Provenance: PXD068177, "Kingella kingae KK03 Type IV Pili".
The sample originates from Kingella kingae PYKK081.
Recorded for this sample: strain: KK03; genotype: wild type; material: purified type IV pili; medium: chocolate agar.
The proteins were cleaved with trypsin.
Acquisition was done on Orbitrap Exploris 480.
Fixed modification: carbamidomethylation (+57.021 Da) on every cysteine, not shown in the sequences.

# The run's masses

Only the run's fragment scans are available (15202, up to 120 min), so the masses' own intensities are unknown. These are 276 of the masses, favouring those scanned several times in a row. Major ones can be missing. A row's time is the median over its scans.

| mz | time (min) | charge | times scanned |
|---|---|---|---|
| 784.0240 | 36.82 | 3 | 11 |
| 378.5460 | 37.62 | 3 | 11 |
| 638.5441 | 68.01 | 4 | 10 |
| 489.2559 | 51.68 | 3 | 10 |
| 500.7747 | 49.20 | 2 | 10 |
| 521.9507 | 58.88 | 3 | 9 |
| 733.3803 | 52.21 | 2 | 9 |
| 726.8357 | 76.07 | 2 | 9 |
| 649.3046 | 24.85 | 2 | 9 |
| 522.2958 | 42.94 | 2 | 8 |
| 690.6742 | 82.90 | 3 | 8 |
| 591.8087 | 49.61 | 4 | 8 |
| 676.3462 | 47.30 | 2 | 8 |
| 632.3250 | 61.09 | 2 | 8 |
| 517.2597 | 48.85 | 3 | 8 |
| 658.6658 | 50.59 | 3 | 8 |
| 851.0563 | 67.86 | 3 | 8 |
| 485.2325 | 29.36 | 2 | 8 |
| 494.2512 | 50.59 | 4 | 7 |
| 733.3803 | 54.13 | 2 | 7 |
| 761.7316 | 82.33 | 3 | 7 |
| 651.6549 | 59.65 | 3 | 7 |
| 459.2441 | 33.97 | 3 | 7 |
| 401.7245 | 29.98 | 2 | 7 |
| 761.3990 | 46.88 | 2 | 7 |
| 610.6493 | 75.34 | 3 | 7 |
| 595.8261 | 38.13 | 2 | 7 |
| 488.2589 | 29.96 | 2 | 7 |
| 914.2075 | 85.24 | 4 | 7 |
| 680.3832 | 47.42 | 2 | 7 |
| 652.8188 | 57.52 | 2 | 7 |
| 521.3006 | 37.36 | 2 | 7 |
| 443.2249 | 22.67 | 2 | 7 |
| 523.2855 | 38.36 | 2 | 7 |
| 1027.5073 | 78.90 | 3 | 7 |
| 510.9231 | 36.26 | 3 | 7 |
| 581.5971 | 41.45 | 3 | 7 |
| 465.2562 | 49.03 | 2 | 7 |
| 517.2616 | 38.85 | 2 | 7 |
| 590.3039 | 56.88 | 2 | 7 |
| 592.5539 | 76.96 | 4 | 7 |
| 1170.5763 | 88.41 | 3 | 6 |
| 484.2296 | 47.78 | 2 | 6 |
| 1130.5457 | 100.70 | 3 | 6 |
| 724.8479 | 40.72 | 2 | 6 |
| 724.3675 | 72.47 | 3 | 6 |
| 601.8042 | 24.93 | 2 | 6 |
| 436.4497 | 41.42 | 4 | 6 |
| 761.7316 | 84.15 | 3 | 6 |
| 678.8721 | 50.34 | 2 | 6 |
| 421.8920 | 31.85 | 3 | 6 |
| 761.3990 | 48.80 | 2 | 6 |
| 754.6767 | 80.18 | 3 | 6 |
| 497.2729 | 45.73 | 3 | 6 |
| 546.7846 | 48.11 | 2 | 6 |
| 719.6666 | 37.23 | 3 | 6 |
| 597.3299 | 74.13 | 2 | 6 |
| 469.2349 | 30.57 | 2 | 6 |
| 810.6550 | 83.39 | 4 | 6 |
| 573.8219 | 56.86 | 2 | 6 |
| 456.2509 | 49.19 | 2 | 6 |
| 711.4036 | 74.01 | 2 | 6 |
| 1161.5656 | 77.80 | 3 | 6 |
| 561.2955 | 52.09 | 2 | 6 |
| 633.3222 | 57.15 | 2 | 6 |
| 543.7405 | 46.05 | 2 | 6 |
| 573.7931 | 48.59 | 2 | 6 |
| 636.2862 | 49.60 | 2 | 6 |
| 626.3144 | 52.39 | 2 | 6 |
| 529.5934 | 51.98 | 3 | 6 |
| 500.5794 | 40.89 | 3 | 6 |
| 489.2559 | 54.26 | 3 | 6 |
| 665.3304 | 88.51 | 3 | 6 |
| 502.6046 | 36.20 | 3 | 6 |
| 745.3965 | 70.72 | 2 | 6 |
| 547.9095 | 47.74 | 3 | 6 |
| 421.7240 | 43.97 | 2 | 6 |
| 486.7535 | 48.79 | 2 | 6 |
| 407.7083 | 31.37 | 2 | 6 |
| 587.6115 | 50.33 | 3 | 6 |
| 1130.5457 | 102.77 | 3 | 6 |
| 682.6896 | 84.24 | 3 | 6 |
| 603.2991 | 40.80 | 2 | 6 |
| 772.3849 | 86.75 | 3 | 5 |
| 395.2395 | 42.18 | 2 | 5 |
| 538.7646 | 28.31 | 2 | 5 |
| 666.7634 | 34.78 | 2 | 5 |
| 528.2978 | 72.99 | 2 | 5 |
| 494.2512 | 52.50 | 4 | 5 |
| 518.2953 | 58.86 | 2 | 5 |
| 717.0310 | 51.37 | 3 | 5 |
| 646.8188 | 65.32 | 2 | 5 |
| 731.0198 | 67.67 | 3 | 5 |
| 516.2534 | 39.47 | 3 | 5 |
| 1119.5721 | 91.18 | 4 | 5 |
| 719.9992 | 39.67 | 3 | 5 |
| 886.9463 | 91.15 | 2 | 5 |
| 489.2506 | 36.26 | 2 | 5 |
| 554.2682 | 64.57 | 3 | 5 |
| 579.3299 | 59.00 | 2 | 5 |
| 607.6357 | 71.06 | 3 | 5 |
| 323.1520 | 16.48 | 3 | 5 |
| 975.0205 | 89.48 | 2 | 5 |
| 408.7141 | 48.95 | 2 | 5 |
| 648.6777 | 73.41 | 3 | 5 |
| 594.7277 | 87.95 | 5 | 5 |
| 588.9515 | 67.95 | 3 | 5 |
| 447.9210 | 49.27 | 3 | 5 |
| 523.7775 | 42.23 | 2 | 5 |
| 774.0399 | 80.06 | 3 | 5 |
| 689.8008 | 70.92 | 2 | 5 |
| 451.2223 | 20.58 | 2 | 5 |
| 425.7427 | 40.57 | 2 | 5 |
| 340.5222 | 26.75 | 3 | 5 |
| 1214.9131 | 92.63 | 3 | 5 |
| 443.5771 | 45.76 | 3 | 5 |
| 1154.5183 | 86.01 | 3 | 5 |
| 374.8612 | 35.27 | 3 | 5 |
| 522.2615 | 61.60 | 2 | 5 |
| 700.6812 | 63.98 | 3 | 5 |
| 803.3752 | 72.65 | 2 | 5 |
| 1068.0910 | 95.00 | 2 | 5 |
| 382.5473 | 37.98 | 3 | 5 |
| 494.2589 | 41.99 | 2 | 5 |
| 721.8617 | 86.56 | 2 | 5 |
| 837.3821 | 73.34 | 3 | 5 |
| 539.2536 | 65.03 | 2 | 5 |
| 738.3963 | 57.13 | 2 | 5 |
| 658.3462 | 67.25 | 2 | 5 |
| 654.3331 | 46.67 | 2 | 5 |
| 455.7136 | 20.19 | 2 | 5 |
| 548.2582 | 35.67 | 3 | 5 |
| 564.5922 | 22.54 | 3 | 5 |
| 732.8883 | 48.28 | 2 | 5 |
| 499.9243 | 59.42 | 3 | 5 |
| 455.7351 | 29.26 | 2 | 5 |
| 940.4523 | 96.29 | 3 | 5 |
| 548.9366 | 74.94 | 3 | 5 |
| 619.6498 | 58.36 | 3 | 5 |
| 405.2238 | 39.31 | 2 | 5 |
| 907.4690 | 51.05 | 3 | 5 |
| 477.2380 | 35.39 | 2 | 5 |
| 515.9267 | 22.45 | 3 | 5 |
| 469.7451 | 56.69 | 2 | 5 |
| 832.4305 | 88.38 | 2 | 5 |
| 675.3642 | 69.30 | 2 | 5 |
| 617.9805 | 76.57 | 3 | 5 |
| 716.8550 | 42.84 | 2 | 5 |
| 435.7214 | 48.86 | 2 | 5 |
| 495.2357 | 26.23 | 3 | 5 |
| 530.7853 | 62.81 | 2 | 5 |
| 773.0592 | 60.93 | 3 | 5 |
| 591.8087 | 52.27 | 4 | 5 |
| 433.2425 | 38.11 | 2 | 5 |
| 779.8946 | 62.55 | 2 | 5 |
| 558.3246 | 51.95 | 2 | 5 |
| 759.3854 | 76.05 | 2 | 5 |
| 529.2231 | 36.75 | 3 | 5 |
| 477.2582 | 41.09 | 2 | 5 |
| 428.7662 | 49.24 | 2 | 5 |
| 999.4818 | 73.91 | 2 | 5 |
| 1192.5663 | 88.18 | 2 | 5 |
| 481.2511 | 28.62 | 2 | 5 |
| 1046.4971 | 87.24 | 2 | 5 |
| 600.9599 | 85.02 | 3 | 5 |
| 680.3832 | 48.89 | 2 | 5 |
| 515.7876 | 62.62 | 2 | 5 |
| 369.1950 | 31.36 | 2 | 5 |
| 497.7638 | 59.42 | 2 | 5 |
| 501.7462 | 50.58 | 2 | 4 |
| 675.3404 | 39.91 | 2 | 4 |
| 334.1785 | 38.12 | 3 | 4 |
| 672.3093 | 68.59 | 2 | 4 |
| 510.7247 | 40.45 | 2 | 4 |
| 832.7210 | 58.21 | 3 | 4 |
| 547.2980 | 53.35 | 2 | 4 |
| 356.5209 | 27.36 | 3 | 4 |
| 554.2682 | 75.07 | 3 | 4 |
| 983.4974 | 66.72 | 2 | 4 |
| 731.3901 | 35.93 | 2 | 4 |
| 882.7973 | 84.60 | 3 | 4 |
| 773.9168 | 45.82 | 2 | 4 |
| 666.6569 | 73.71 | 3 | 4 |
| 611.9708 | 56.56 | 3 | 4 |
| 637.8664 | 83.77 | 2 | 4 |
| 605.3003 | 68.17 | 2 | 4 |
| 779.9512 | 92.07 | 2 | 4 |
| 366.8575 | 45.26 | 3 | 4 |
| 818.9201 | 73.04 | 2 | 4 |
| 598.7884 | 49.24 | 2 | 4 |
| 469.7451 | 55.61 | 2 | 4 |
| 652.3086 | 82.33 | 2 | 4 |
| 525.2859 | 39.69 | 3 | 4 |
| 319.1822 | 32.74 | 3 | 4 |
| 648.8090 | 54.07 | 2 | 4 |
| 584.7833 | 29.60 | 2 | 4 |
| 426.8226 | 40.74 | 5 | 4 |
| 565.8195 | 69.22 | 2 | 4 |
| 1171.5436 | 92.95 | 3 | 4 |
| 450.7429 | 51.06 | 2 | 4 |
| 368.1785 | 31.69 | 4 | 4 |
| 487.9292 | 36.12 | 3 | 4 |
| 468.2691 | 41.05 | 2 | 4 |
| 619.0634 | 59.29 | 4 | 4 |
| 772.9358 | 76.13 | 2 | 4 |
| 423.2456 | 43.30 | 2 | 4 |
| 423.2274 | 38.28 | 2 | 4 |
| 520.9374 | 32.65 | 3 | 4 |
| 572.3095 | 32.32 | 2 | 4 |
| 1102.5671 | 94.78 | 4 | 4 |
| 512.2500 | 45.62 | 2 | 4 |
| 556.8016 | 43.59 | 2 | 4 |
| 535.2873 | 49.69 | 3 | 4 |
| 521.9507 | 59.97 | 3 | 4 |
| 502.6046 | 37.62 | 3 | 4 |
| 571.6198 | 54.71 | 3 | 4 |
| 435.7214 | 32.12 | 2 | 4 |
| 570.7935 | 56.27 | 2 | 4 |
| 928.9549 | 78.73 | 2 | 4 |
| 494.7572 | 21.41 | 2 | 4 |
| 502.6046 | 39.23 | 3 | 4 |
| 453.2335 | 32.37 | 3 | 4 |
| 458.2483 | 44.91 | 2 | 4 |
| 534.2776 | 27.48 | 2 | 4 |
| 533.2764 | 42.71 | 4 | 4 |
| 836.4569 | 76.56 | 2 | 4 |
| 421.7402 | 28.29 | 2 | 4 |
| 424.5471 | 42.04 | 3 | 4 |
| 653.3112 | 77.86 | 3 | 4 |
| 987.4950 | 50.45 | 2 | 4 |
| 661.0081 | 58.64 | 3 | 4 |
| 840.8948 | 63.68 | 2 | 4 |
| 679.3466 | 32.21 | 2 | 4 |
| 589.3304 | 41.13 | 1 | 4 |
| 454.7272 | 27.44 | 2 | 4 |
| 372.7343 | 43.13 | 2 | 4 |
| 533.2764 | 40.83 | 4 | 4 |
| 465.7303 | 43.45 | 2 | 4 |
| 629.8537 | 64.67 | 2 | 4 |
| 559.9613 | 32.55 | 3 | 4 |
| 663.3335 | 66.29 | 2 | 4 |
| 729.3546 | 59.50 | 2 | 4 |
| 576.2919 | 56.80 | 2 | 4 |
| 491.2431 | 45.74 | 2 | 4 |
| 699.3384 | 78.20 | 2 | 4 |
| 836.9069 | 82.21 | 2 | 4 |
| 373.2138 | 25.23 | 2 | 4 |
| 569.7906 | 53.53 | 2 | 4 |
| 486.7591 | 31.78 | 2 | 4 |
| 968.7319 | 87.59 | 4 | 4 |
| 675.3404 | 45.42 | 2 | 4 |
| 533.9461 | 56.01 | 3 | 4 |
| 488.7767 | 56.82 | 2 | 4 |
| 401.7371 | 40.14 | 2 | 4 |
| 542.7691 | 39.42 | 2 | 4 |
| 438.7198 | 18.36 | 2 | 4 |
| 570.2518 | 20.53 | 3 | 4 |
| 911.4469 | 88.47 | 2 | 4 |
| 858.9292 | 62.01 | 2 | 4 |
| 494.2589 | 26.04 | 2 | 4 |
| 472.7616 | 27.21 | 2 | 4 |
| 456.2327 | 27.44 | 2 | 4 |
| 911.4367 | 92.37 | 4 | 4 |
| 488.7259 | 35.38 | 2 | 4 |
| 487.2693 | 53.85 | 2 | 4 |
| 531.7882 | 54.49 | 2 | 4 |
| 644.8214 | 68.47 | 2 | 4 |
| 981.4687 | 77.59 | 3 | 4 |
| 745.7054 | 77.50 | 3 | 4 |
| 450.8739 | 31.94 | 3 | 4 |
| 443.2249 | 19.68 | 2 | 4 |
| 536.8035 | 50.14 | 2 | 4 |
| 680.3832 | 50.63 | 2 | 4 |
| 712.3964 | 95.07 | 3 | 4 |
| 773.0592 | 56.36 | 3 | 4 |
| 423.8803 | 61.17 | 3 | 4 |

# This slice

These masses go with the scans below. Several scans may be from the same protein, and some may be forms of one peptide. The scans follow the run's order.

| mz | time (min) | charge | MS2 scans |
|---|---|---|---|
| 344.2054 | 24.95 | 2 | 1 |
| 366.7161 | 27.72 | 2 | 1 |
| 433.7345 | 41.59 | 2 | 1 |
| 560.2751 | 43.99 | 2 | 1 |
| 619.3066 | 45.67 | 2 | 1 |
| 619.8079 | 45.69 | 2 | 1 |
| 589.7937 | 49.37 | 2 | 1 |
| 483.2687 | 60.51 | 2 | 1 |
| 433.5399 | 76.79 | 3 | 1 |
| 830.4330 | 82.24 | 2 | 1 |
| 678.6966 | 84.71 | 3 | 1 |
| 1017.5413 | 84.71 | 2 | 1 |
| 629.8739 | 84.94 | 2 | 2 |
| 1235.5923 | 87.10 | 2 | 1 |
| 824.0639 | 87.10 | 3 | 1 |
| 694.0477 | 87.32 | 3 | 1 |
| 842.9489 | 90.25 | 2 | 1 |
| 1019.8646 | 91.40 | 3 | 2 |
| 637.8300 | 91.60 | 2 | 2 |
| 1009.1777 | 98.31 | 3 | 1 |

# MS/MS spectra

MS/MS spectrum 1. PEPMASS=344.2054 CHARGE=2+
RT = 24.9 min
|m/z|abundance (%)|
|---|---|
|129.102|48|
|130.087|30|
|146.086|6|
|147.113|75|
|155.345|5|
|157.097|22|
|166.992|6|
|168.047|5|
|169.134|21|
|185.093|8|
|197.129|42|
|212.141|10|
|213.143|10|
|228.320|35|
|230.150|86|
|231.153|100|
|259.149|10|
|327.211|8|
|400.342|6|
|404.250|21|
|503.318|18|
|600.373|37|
Matched peaks: y1-18 at 129.102, y1-17 at 130.087, y1 at 147.113, a2 at 157.097, b2 at 185.093, y4 at 404.250, y5 at 503.318, y6 at 600.373
Assignment: SPVGSIK - 0.98
Source protein: Uncharacterized protein conserved in bacteria with a cystatin-like fold (NCTC10529_00249, A0AAX2J3D7)

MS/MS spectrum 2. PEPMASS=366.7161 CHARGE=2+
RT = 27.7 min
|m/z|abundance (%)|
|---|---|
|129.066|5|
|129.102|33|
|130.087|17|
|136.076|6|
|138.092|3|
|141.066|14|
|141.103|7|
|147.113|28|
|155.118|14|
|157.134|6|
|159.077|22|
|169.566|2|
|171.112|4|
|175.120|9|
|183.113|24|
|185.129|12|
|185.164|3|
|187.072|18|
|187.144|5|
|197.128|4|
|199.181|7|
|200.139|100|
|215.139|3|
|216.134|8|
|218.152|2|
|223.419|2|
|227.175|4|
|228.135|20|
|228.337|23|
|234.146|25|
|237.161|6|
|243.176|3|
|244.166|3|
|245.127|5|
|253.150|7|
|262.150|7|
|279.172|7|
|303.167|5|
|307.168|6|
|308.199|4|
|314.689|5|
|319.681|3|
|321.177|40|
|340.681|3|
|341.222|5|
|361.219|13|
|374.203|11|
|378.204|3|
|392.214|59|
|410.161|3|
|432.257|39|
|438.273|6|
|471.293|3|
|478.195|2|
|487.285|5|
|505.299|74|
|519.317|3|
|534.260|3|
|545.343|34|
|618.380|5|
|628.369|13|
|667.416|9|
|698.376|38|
Matched peaks: y1-18 at 129.102, y1-17 at 130.087, int. AS-18 at 141.066, y1 at 147.113, int. LA-28 at 157.134, int. AS at 159.077, int. LA at 185.129, int. LL-28 at 199.181, a2 at 200.139, y2-18 at 216.134, int. LL at 227.175, b2 at 228.135, y2 at 234.146, y5(2+) at 253.150, y3-18 at 303.167, y3 at 321.177, b3 at 341.222, y4-18 at 374.203, y4 at 392.214, y5-18 at 487.285, y5 at 505.299, y6 at 618.380
Assignment: NLLASSK - 0.95
Source protein: Uncharacterized ABC transporter solute-binding protein yclQ (yclQ, A0AAX2J425)

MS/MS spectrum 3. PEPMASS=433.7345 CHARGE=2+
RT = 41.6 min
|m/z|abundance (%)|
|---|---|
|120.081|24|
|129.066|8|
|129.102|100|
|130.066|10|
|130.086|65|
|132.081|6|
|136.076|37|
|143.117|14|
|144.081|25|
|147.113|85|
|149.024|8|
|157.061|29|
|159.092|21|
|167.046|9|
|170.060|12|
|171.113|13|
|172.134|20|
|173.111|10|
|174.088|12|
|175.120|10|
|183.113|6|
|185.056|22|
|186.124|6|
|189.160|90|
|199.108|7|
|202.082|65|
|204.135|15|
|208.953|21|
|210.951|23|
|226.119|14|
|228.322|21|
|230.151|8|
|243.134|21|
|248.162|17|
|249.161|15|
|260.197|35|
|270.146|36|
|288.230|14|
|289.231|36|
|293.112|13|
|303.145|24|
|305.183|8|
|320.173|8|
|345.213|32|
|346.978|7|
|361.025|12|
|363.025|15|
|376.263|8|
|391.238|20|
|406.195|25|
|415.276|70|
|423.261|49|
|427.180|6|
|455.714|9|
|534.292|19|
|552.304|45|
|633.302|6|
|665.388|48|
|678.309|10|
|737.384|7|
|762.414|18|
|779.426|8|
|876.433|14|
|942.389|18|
Matched peaks: y1-18 at 129.102, y1-17 at 130.086, imm(Y) at 136.076, y1 at 147.113, a2 at 174.088, b2-17 at 185.056, b2 at 202.082, y2 at 260.197, int. IEY at 406.195, y3 at 423.261, b4-17 at 427.180, y4-18 at 534.292, y4 at 552.304, y5 at 665.388, y6 at 779.426
Assignment: SNIEYLK - 0.99
Source protein: Uncharacterized ABC transporter solute-binding protein yclQ (yclQ, A0AAX2J425)

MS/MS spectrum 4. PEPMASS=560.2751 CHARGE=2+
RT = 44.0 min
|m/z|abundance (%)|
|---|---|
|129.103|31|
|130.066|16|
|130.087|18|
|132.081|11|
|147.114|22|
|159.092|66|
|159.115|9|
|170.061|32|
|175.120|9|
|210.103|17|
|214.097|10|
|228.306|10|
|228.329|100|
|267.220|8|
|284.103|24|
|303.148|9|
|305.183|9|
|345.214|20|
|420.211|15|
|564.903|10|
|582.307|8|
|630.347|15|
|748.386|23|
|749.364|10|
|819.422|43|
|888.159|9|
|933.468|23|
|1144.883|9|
Matched peaks: y1-18 at 129.103, y1-17 at 130.087, y1 at 147.114, imm(W) at 159.092, b2-17 at 284.103, y4 at 420.211, y7 at 748.386, y8 at 819.422, y9 at 933.468
Assignment: WNASLQTGDK - 0.99
Source protein: Uncharacterized protein conserved in bacteria with a cystatin-like fold (NCTC10529_00249, A0AAX2J3D7)

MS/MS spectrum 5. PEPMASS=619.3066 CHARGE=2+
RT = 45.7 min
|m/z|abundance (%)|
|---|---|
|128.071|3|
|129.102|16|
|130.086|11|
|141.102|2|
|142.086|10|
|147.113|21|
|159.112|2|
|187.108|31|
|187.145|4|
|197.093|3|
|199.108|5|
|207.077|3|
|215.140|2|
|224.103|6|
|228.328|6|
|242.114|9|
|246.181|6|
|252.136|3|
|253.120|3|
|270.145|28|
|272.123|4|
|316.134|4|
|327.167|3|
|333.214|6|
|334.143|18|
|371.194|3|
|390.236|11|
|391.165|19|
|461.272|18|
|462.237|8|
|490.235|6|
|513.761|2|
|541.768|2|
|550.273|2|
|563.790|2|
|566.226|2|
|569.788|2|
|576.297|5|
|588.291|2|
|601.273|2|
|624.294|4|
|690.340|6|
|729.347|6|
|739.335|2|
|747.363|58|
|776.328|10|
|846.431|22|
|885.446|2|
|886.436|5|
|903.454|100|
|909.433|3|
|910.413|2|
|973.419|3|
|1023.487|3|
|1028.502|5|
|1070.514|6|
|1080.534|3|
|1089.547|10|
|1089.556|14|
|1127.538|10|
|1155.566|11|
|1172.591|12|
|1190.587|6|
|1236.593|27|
Matched peaks: y1-18 at 129.102, y1-17 at 130.086, y1 at 147.113, a2 at 187.145, b2 at 215.140, y5 at 624.294, y8 at 909.433, y9 at 1023.487
Assignment: LTNGEVFDTNK - 0.90
Source protein: Peptidyl-prolyl cis-trans isomerase (fkpA, A0AAX2J548)

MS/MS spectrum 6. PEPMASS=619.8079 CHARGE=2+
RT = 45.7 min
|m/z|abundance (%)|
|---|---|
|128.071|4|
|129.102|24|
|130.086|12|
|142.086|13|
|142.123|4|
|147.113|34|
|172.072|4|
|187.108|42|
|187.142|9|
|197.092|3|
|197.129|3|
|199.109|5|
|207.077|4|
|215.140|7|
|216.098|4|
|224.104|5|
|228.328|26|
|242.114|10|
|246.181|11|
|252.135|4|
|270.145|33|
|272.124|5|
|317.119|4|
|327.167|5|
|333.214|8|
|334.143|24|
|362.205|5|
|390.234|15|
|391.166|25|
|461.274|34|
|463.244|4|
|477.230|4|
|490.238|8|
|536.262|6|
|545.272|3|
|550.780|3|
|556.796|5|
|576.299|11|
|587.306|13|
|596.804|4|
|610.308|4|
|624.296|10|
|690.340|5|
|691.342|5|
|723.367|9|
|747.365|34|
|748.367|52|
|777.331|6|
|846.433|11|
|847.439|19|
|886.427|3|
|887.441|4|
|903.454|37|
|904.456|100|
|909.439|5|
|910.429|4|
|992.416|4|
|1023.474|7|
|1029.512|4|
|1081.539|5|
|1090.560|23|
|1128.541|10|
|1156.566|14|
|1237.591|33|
Matched peaks: y1-18 at 129.102, y1-17 at 130.086, y1 at 147.113, a2 at 187.142, b2-18 at 197.129, b2 at 215.140, y3 at 362.205, y4 at 477.230, precursor-18(2+) at 610.308, y5 at 624.296, y6 at 723.367, y8 at 909.439, y9 at 1023.474
Assignment: LTNGEVFDTNK with an M+1 precursor - 0.90
Source protein: Peptidyl-prolyl cis-trans isomerase (fkpA, A0AAX2J548)

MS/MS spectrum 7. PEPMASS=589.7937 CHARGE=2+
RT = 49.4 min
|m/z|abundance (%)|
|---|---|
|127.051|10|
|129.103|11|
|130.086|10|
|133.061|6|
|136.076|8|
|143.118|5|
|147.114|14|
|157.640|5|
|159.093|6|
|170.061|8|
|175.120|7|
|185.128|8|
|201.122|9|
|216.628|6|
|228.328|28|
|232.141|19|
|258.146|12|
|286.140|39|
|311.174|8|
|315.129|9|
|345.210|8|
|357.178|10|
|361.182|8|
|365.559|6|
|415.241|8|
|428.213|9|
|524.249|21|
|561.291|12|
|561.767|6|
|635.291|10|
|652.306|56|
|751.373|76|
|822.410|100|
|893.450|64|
Matched peaks: imm(Y) at 136.076, y1 at 175.120, int. LA at 185.128, y2 at 232.141, a3 at 258.146, b3 at 286.140, b4 at 357.178, y3 at 361.182, b5 at 428.213, y4 at 524.249, y10(2+) at 561.291, y5-17 at 635.291, y5 at 652.306, y6 at 751.373, y7 at 822.410, y8 at 893.450
Assignment: GDLAAVQYEGR - 0.99
Source protein: Peptidyl-prolyl cis-trans isomerase (fkpA, A0AAX2J548)

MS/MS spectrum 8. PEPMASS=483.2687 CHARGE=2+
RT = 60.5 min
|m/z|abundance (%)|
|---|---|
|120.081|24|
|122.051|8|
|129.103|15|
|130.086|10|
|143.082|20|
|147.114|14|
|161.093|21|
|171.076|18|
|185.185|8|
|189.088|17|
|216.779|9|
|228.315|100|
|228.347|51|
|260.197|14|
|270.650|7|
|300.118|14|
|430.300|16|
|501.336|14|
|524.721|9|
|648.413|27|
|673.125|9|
Matched peaks: imm(F) at 120.081, y1-18 at 129.103, y1-17 at 130.086, int. AA at 143.082, y1 at 147.114, a2 at 161.093, b2-18 at 171.076, b2 at 189.088, y2 at 260.197, b3-18 at 300.118, y4 at 430.300, y5 at 501.336, y6 at 648.413
Assignment: STEFAAVLK - 0.99
Source protein: Small ribosomal subunit protein uS3 (rpsC, A0AAX2J318)

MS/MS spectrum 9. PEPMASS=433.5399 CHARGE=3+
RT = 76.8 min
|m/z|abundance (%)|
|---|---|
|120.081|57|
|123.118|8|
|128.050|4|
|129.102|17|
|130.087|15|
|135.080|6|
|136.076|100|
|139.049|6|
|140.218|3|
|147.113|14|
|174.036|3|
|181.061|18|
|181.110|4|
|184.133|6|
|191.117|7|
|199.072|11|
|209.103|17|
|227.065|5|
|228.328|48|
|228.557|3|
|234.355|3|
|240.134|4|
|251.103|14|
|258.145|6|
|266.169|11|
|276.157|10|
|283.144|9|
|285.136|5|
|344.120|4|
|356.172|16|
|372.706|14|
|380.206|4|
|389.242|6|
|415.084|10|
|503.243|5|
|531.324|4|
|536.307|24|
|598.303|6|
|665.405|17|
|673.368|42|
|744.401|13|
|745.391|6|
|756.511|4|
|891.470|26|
Matched peaks: imm(F) at 120.081, y1-18 at 129.102, y1-17 at 130.087, imm(Y) at 136.076, y1 at 147.113, int. AH-28 at 181.110, int. AH at 209.103, b2-18 at 227.065, y2-18 at 258.145, y2 at 276.157, int. HF at 285.136, int. FAH at 356.172, y6(2+) at 372.706, y3 at 389.242, int. FAHF at 503.243, y4 at 536.307, y5 at 673.368, y6 at 744.401, y7 at 891.470
Assignment: EDYFAHFLEK - 0.99
Source protein: Uncharacterized protein conserved in bacteria with a cystatin-like fold (NCTC10529_00249, A0AAX2J3D7)

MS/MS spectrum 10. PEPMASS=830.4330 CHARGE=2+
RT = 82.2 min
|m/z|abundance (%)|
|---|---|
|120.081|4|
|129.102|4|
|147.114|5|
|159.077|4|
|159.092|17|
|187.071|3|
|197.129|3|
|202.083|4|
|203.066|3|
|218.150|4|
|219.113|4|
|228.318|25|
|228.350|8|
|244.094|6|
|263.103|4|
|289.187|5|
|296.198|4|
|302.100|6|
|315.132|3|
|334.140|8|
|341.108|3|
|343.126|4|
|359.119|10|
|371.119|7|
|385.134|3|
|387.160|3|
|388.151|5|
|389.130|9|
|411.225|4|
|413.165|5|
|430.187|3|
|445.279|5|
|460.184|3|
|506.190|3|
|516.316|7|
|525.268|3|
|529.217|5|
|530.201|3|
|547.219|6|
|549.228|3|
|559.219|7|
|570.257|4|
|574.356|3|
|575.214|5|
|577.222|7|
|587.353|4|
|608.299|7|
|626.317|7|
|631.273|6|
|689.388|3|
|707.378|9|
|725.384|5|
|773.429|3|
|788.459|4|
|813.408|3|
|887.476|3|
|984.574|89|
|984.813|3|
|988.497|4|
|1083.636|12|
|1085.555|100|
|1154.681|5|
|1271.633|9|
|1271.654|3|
Matched peaks: imm(F) at 120.081, y1-18 at 129.102, y1 at 147.114, b3 at 244.094, int. VPV at 296.198, int. GED at 302.100, int. DFA at 334.140, b4-18 at 341.108, b4 at 359.119, int. PVVD at 411.225, b5 at 506.190, int. PVVDN at 525.268, a6 at 549.228, b6-18 at 559.219, y5 at 574.356, b6 at 577.222, int. PVVDNT at 626.317, y6 at 689.388, y7 at 788.459, y9 at 984.574, y10 at 1083.636, y11 at 1154.681
Assignment: GGEDFAVPVVDNTVIK - 0.99
Source protein: Peptidyl-prolyl cis-trans isomerase (fkpA, A0AAX2J548)

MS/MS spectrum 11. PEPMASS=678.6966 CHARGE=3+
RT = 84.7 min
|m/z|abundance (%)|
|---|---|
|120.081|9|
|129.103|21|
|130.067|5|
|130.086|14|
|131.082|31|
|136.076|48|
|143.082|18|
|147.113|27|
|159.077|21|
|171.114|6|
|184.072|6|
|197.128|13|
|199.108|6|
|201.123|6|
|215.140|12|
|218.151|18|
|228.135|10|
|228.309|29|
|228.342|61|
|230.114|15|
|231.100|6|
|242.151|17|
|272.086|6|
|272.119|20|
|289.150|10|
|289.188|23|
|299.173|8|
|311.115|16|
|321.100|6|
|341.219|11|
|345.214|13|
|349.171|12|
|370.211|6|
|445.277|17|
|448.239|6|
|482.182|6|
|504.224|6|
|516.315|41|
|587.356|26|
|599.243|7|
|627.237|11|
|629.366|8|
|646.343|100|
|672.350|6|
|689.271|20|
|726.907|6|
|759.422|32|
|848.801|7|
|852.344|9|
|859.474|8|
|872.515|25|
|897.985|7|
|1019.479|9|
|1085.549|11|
Matched peaks: y1-18 at 129.103, y1-17 at 130.086, imm(Y) at 136.076, b2 at 143.082, y1 at 147.113, b3 at 242.151, b4 at 341.219, y3 at 349.171, y4 at 448.239, y6 at 646.343, y7 at 759.422, y8 at 872.515
Assignment: AAVVANYASDSILLPTVSDK - 0.90
Source protein: Uncharacterized protein conserved in bacteria with a cystatin-like fold (NCTC10529_00249, A0AAX2J3D7)

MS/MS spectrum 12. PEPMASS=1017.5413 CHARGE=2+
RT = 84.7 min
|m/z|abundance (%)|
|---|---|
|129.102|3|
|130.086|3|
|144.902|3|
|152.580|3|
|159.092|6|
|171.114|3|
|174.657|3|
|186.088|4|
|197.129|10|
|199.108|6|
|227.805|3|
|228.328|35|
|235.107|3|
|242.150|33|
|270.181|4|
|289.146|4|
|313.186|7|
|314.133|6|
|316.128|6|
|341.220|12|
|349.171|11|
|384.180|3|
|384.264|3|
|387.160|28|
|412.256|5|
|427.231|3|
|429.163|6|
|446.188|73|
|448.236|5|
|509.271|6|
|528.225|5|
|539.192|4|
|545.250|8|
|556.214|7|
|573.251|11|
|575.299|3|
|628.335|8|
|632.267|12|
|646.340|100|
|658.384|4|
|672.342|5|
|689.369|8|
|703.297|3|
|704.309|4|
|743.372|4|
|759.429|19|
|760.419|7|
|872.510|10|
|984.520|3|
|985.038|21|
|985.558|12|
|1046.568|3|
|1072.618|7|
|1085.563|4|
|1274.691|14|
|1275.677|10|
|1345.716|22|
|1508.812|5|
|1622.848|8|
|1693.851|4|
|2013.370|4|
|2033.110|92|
Same neutral mass as scan 11, at another charge and at about the same time. Recurring here: scan 11's b3, b4, y3, y4, y6, y7 and y8.
Matched peaks: y1-18 at 129.102, y1-17 at 130.086, int. AV at 171.114, int. AN at 186.088, int. PT at 199.108, int. YA at 235.107, b3 at 242.150, int. AVV at 270.181, b4 at 341.220, y3 at 349.171, a5 at 384.264, b5 at 412.256, y4 at 448.236, b6-17 at 509.271, y6-18 at 628.335, y6 at 646.340, b7-17 at 672.342, b7 at 689.369, b8-17 at 743.372, y7 at 759.429, y8 at 872.510, y10 at 1072.618, y12 at 1274.691, b13 at 1275.677, y13 at 1345.716, y14 at 1508.812, y15 at 1622.848, y16 at 1693.851
Assignment: AAVVANYASDSILLPTVSDK - 0.99
Source protein: Uncharacterized protein conserved in bacteria with a cystatin-like fold (NCTC10529_00249, A0AAX2J3D7)

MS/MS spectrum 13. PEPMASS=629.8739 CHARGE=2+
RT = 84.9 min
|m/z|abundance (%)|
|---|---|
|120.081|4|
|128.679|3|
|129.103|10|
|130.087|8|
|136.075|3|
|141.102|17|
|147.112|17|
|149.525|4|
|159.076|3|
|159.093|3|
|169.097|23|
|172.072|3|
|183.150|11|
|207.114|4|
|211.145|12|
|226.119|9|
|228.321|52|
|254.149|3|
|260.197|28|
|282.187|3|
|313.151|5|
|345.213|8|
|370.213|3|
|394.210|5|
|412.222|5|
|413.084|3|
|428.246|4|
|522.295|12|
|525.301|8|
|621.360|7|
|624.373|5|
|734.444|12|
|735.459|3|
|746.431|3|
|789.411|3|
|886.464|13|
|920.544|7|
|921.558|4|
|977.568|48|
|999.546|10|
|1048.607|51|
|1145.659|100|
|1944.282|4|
Matched peaks: imm(F) at 120.081, y1-18 at 129.103, y1-17 at 130.087, int. PA-28 at 141.102, y1 at 147.112, int. PA at 169.097, a2 at 183.150, b2 at 211.145, int. PAG at 226.119, y2 at 260.197, int. PAGS at 313.151, int. PAGSV at 412.222, y4 at 522.295, b6 at 525.301, y5 at 621.360, y6 at 734.444, y8 at 920.544, y9 at 977.568, b10 at 999.546, y10 at 1048.607, y11 at 1145.659
Assignment: IPAGSVLVFDIK - 0.99
Source protein: Peptidyl-prolyl cis-trans isomerase (fkpA, A0AAX2J548)

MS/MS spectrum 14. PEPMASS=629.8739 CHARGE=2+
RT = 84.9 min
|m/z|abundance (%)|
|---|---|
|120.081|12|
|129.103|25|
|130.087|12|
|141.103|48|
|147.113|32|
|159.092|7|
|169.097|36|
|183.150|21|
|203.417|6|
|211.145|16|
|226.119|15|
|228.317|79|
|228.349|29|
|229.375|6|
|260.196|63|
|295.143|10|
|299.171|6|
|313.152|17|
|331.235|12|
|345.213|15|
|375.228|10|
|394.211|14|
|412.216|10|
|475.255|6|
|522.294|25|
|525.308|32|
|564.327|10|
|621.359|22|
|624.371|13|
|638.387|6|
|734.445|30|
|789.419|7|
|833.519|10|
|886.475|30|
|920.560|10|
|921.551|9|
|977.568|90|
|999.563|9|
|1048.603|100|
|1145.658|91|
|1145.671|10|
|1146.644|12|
Same precursor as scan 13 and at about the same time. The peaks in common include scan 13's y2, y4, y5, y6, y8, y9, y10 and y11.
Matched peaks: imm(F) at 120.081, y1-18 at 129.103, y1-17 at 130.087, int. PA-28 at 141.103, y1 at 147.113, int. PA at 169.097, a2 at 183.150, b2 at 211.145, int. PAG at 226.119, y2 at 260.196, int. PAGS at 313.152, y3 at 375.228, int. LVFD at 475.255, y4 at 522.294, b6 at 525.308, y11-18(2+) at 564.327, y5 at 621.359, b7 at 638.387, y6 at 734.445, y7 at 833.519, y8 at 920.560, y9 at 977.568, b10 at 999.563, y10 at 1048.603, y11 at 1145.658
Assignment: IPAGSVLVFDIK - 0.99
Source protein: Peptidyl-prolyl cis-trans isomerase (fkpA, A0AAX2J548)

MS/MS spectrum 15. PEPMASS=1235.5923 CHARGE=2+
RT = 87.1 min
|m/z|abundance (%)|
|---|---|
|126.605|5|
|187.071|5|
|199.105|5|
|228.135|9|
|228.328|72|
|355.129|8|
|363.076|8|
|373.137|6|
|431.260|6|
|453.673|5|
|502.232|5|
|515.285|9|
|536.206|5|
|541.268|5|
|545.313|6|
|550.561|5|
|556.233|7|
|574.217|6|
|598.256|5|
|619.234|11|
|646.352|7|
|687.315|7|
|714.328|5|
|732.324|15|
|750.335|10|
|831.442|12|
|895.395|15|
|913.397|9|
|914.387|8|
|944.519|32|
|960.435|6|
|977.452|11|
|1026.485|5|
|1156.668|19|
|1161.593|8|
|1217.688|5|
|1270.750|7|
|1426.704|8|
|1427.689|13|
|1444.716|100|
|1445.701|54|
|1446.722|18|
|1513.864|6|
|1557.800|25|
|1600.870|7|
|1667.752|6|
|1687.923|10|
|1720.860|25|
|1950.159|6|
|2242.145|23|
Matched peaks: b2 at 187.071, b4-18 at 355.129, b4 at 373.137, y5 at 515.285, b5 at 536.206, b6-18 at 619.234, b7-18 at 732.324, b7 at 750.335, b8-18 at 895.395, b8 at 913.397, b9 at 1026.485, y11 at 1161.593, y14-18 at 1426.704, y14-17 at 1427.689, y14 at 1444.716, y15 at 1557.800, y16 at 1720.860
Assignment: EGGEYTLYIPADLAYGNQSPSPK - 0.90
Source protein: Peptidyl-prolyl cis-trans isomerase (fkpA, A0AAX2J548)
Apparently also in the isolation window: VQPSENQSSGWILVLNATNGGAVK (2+, m/z 1235.14): b2 at 228.135, b5 at 541.268, y7 at 646.352, y9 at 831.442, y10 at 944.519, y12 at 1156.668, y22 at 2242.145

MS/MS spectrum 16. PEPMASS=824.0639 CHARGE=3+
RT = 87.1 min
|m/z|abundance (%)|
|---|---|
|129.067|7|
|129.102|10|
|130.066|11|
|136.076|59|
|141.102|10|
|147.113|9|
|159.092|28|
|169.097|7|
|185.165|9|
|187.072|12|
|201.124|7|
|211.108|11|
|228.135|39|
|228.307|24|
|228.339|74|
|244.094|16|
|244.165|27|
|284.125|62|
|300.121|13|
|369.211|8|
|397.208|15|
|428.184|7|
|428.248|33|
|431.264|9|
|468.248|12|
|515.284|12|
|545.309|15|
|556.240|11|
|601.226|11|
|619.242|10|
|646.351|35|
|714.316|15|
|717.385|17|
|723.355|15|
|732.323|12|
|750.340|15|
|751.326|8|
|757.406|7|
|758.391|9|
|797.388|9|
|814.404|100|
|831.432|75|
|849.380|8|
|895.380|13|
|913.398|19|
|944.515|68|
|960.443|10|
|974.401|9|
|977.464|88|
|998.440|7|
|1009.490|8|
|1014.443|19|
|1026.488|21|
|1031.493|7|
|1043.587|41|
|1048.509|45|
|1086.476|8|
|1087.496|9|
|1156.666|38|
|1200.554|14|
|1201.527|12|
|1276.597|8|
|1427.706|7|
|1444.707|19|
The same neutral mass as scan 15, at another charge and at about the same time. Recurring here: that scan's b2, b7, b8, b9, y5 and y14.
Matched peaks: y1-18 at 129.102, imm(Y) at 136.076, int. PA-28 at 141.102, y1 at 147.113, int. PA at 169.097, b2 at 187.072, b3 at 244.094, y2 at 244.165, int. PAD at 284.125, int. IPAD at 397.208, y4 at 428.248, int. PADLA at 468.248, y5 at 515.284, b6-18 at 619.242, b7-18 at 732.323, b7 at 750.340, y8-17 at 797.388, y8 at 814.404, b8-18 at 895.380, b8 at 913.398, y9-17 at 960.443, y9 at 977.464, b9 at 1026.488, y10-17 at 1031.493, y10 at 1048.509, y12 at 1276.597, y14-17 at 1427.706, y14 at 1444.707
Assignment: EGGEYTLYIPADLAYGNQSPSPK - 0.99
Source protein: Peptidyl-prolyl cis-trans isomerase (fkpA, A0AAX2J548)
Apparently also in the isolation window: VQPSENQSSGWILVLNATNGGAVK (3+, m/z 823.76): b2 at 228.135, y5 at 431.264, y6 at 545.309, y7 at 646.351, y9 at 831.432, y10 at 944.515, y11 at 1043.587, y12 at 1156.666

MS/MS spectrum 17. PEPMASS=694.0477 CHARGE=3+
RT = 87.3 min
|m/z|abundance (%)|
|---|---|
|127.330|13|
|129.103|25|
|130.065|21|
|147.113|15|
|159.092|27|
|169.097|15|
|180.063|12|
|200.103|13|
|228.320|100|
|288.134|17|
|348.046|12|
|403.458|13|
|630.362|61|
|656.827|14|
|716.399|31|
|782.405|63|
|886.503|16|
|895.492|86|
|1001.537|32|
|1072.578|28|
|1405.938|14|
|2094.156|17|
Matched peaks: y1-18 at 129.103, y1 at 147.113, b3-18(2+) at 169.097, int. AQ at 200.103, y6 at 716.399, b7 at 782.405, y8 at 886.503, b8 at 895.492, y9 at 1001.537, y10 at 1072.578
Assignment: KPELDAQLIADGIAQQLEK - 0.90
Source protein: Small ribosomal subunit protein uS3 (rpsC, A0AAX2J318)

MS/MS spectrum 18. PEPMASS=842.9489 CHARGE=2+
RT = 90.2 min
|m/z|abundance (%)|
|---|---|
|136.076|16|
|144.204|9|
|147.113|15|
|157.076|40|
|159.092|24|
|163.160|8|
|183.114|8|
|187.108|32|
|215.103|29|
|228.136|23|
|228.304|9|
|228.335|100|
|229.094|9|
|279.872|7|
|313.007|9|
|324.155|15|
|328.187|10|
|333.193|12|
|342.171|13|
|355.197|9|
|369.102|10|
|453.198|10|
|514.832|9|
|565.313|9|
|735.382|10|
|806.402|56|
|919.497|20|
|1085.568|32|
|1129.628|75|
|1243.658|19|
Matched peaks: y1 at 147.113, imm(W) at 159.092, a2 at 187.108, b2 at 215.103, int. LN at 228.136, int. NN at 229.094, b3 at 328.187, y2 at 333.193, y10(2+) at 565.313, y7 at 806.402, y8 at 919.497, y10 at 1129.628, y11 at 1243.658
Assignment: DVLNNPLIAETTAWK - 0.99
Source protein: Uncharacterized ABC transporter solute-binding protein yclQ (yclQ, A0AAX2J425)

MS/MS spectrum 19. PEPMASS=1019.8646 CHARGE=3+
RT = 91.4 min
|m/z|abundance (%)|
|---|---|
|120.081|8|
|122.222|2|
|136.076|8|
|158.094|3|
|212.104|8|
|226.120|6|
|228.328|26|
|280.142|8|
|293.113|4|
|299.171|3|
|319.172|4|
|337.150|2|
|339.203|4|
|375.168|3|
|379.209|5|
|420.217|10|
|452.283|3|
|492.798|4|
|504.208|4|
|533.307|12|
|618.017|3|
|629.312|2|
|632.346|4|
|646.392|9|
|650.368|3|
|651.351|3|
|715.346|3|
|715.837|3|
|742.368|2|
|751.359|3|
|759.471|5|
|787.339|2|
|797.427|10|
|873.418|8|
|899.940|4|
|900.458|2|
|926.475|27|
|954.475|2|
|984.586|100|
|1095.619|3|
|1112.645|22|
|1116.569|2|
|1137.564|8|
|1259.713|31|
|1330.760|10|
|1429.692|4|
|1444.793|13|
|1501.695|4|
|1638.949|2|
Matched peaks: imm(F) at 120.081, imm(Y) at 136.076, y1-17 at 158.094, int. PN at 212.104, int. QP at 226.120, b3 at 280.142, int. YE at 293.113, int. ALN at 299.171, y3 at 319.172, int. PQL at 339.203, int. PNY at 375.168, b4 at 379.209, y4 at 420.217, y9(2+) at 492.798, int. EPNY at 504.208, y5 at 533.307, b7-18 at 632.346, y6 at 646.392, b7 at 650.368, b13(2+) at 715.346, y7 at 759.471, b8 at 797.427, b17(2+) at 899.940, b9 at 926.475, y9 at 984.586, y10-17 at 1095.619, y10 at 1112.645, b11 at 1137.564, y11 at 1259.713, y12 at 1330.760, b13 at 1429.692, y13 at 1444.793
Assignment: AAHVGTLFEPNYEALNAFQPQLIITGSR - 0.99
Source protein: Uncharacterized ABC transporter solute-binding protein yclQ (yclQ, A0AAX2J425)

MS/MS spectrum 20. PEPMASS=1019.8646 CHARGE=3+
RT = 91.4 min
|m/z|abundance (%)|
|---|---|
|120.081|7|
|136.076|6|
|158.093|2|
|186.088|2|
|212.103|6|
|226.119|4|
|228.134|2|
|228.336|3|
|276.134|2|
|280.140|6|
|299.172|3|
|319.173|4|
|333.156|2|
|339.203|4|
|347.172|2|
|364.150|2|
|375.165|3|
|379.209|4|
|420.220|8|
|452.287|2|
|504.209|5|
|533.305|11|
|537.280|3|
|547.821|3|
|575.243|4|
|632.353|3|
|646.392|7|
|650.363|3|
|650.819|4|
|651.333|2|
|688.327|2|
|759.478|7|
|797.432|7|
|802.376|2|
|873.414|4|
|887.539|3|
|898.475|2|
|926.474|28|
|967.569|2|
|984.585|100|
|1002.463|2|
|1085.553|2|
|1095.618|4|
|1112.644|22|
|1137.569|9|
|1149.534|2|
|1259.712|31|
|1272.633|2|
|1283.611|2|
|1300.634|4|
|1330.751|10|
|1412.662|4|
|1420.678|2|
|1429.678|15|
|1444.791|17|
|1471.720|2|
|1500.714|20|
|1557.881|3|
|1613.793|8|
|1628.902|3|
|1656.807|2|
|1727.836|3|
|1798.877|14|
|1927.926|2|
The same precursor as scan 19 and at about the same time. The peaks in common include that scan's y5, y6, y7, y9, y10, y11, y12 and y13.
Matched peaks: imm(F) at 120.081, imm(Y) at 136.076, y1-17 at 158.093, int. NA at 186.088, int. PN at 212.103, int. QP at 226.119, int. LN at 228.134, int. FQ at 276.134, b3 at 280.140, int. ALN at 299.172, y3 at 319.173, int. NAF at 333.156, int. PQL at 339.203, int. AFQ at 347.172, int. YEA at 364.150, int. PNY at 375.165, b4 at 379.209, y4 at 420.220, int. PQLI at 452.287, int. EPNY at 504.209, y5 at 533.305, b6 at 537.280, y10-18(2+) at 547.821, int. PNYEA at 575.243, b7-18 at 632.353, y6 at 646.392, b7 at 650.363, b12(2+) at 650.819, int. PNYEAL at 688.327, y7 at 759.478, b8 at 797.432, y8 at 887.539, a9 at 898.475, b9 at 926.474, y9 at 984.585, y10-17 at 1095.618, y10 at 1112.644, b11 at 1137.569, y11 at 1259.712, a12 at 1272.633, b12-17 at 1283.611, b12 at 1300.634, y12 at 1330.751, b13-17 at 1412.662, b13 at 1429.678, y13 at 1444.791, b14 at 1500.714, y14 at 1557.881, b15 at 1613.793, y15 at 1628.902, b16 at 1727.836, b17 at 1798.877, b18-18 at 1927.926
Assignment: AAHVGTLFEPNYEALNAFQPQLIITGSR - 0.99
Source protein: Uncharacterized ABC transporter solute-binding protein yclQ (yclQ, A0AAX2J425)

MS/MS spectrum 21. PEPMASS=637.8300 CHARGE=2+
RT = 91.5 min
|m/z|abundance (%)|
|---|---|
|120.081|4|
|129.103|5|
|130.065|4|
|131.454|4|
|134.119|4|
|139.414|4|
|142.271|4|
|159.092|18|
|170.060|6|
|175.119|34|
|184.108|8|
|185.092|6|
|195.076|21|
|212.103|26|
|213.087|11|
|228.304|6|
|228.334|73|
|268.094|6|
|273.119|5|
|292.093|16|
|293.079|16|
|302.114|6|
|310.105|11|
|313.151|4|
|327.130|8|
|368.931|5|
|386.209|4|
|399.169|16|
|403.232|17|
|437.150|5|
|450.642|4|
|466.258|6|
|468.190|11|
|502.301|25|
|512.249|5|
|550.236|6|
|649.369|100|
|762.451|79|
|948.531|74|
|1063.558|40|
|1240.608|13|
Matched peaks: imm(F) at 120.081, imm(W) at 159.092, y1 at 175.119, a2 at 184.108, int. PD-28 at 185.092, b2-17 at 195.076, b2 at 212.103, int. PD at 213.087, y2-17 at 273.119, int. DW at 302.114, b3-17 at 310.105, b3 at 327.130, int. PDW at 399.169, y3 at 403.232, y7-17(2+) at 466.258, y4 at 502.301, int. PDWL at 512.249, y5 at 649.369, y6 at 762.451, y7 at 948.531, y8 at 1063.558
Assignment: NPDWLFVLDR - 0.99
Source protein: Uncharacterized ABC transporter solute-binding protein yclQ (yclQ, A0AAX2J425)

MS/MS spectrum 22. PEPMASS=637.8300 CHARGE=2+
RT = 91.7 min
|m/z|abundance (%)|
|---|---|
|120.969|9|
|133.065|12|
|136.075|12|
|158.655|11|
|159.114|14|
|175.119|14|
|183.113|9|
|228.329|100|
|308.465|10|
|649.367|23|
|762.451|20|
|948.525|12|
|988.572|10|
The same precursor as scan 21 and at about the same time. Shared peaks include scan 21's y1, y5, y6 and y7.
Matched peaks: y1 at 175.119, y5 at 649.367, y6 at 762.451, y7 at 948.525
Assignment: NPDWLFVLDR - 0.90
Source protein: Uncharacterized ABC transporter solute-binding protein yclQ (yclQ, A0AAX2J425)

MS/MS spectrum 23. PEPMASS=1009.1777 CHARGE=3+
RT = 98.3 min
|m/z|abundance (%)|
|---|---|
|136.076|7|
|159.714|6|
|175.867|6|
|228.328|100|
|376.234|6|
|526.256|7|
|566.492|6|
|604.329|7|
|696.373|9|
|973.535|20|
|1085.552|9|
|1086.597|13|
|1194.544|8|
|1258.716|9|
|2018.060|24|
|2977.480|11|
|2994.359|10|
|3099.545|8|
Matched peaks: imm(Y) at 136.076, b5 at 526.256, y6 at 604.329, b7 at 696.373, y10 at 973.535, y11 at 1086.597, b11 at 1194.544, y13 at 1258.716
Assignment: NPTNVAVYDYGMLDTLTALGVNVGATIDK - 0.90
Source protein: Uncharacterized ABC transporter solute-binding protein yclQ (yclQ, A0AAX2J425)

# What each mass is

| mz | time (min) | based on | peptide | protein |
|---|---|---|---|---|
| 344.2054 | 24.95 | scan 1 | SPVGSIK | Uncharacterized protein conserved in bacteria with a cystatin-like fold (A0AAX2J3D7) |
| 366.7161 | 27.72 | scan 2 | NLLASSK | yclQ |
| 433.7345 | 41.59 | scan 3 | SNIEYLK | yclQ |
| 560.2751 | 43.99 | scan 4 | WNASLQTGDK | Uncharacterized protein conserved in bacteria with a cystatin-like fold (A0AAX2J3D7) |
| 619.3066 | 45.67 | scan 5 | LTNGEVFDTNK | fkpA |
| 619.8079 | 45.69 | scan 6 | LTNGEVFDTNK with an M+1 precursor | fkpA |
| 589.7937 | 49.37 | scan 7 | GDLAAVQYEGR | fkpA |
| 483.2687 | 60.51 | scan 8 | STEFAAVLK | rpsC |
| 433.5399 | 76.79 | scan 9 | EDYFAHFLEK | Uncharacterized protein conserved in bacteria with a cystatin-like fold (A0AAX2J3D7) |
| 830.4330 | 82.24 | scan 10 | GGEDFAVPVVDNTVIK | fkpA |
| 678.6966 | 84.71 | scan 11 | AAVVANYASDSILLPTVSDK | Uncharacterized protein conserved in bacteria with a cystatin-like fold (A0AAX2J3D7) |
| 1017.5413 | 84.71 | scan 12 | AAVVANYASDSILLPTVSDK | Uncharacterized protein conserved in bacteria with a cystatin-like fold (A0AAX2J3D7) |
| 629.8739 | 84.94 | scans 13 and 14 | IPAGSVLVFDIK | fkpA |
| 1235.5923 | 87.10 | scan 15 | EGGEYTLYIPADLAYGNQSPSPK | fkpA |
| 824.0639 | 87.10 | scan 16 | EGGEYTLYIPADLAYGNQSPSPK | fkpA |
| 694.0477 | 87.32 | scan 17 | KPELDAQLIADGIAQQLEK | rpsC |
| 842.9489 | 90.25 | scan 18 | DVLNNPLIAETTAWK | yclQ |
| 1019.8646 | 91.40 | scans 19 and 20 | AAHVGTLFEPNYEALNAFQPQLIITGSR | yclQ |
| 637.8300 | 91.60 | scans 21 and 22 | NPDWLFVLDR | yclQ |
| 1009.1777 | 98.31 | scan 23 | NPTNVAVYDYGMLDTLTALGVNVGATIDK | yclQ |

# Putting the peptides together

- Scans 1, 4, 9, 11 and 12: 4 peptides of Uncharacterized protein conserved in bacteria with a cystatin-like fold (NCTC10529_00249, A0AAX2J3D7). These scans cover residues 138-167 and 176-192 of its 258 residues.
- Scans 2, 3, 18, 19, 20, 21, 22 and 23: 6 peptides of Uncharacterized ABC transporter solute-binding protein yclQ (yclQ, A0AAX2J425). These scans cover residues 76-111, 117-144, 167-173, 267-276 and 289-303 of its 339 residues.
- Scans 5, 6, 7, 10, 13, 14, 15 and 16: 5 peptides of Peptidyl-prolyl cis-trans isomerase (fkpA, A0AAX2J548). These scans cover residues 163-200 and 211-245 of its 284 residues.
- Scans 8 and 17: 2 peptides of Small ribosomal subunit protein uS3 (rpsC, A0AAX2J318). These scans cover residues 26-34 and 108-126 of its 232 residues.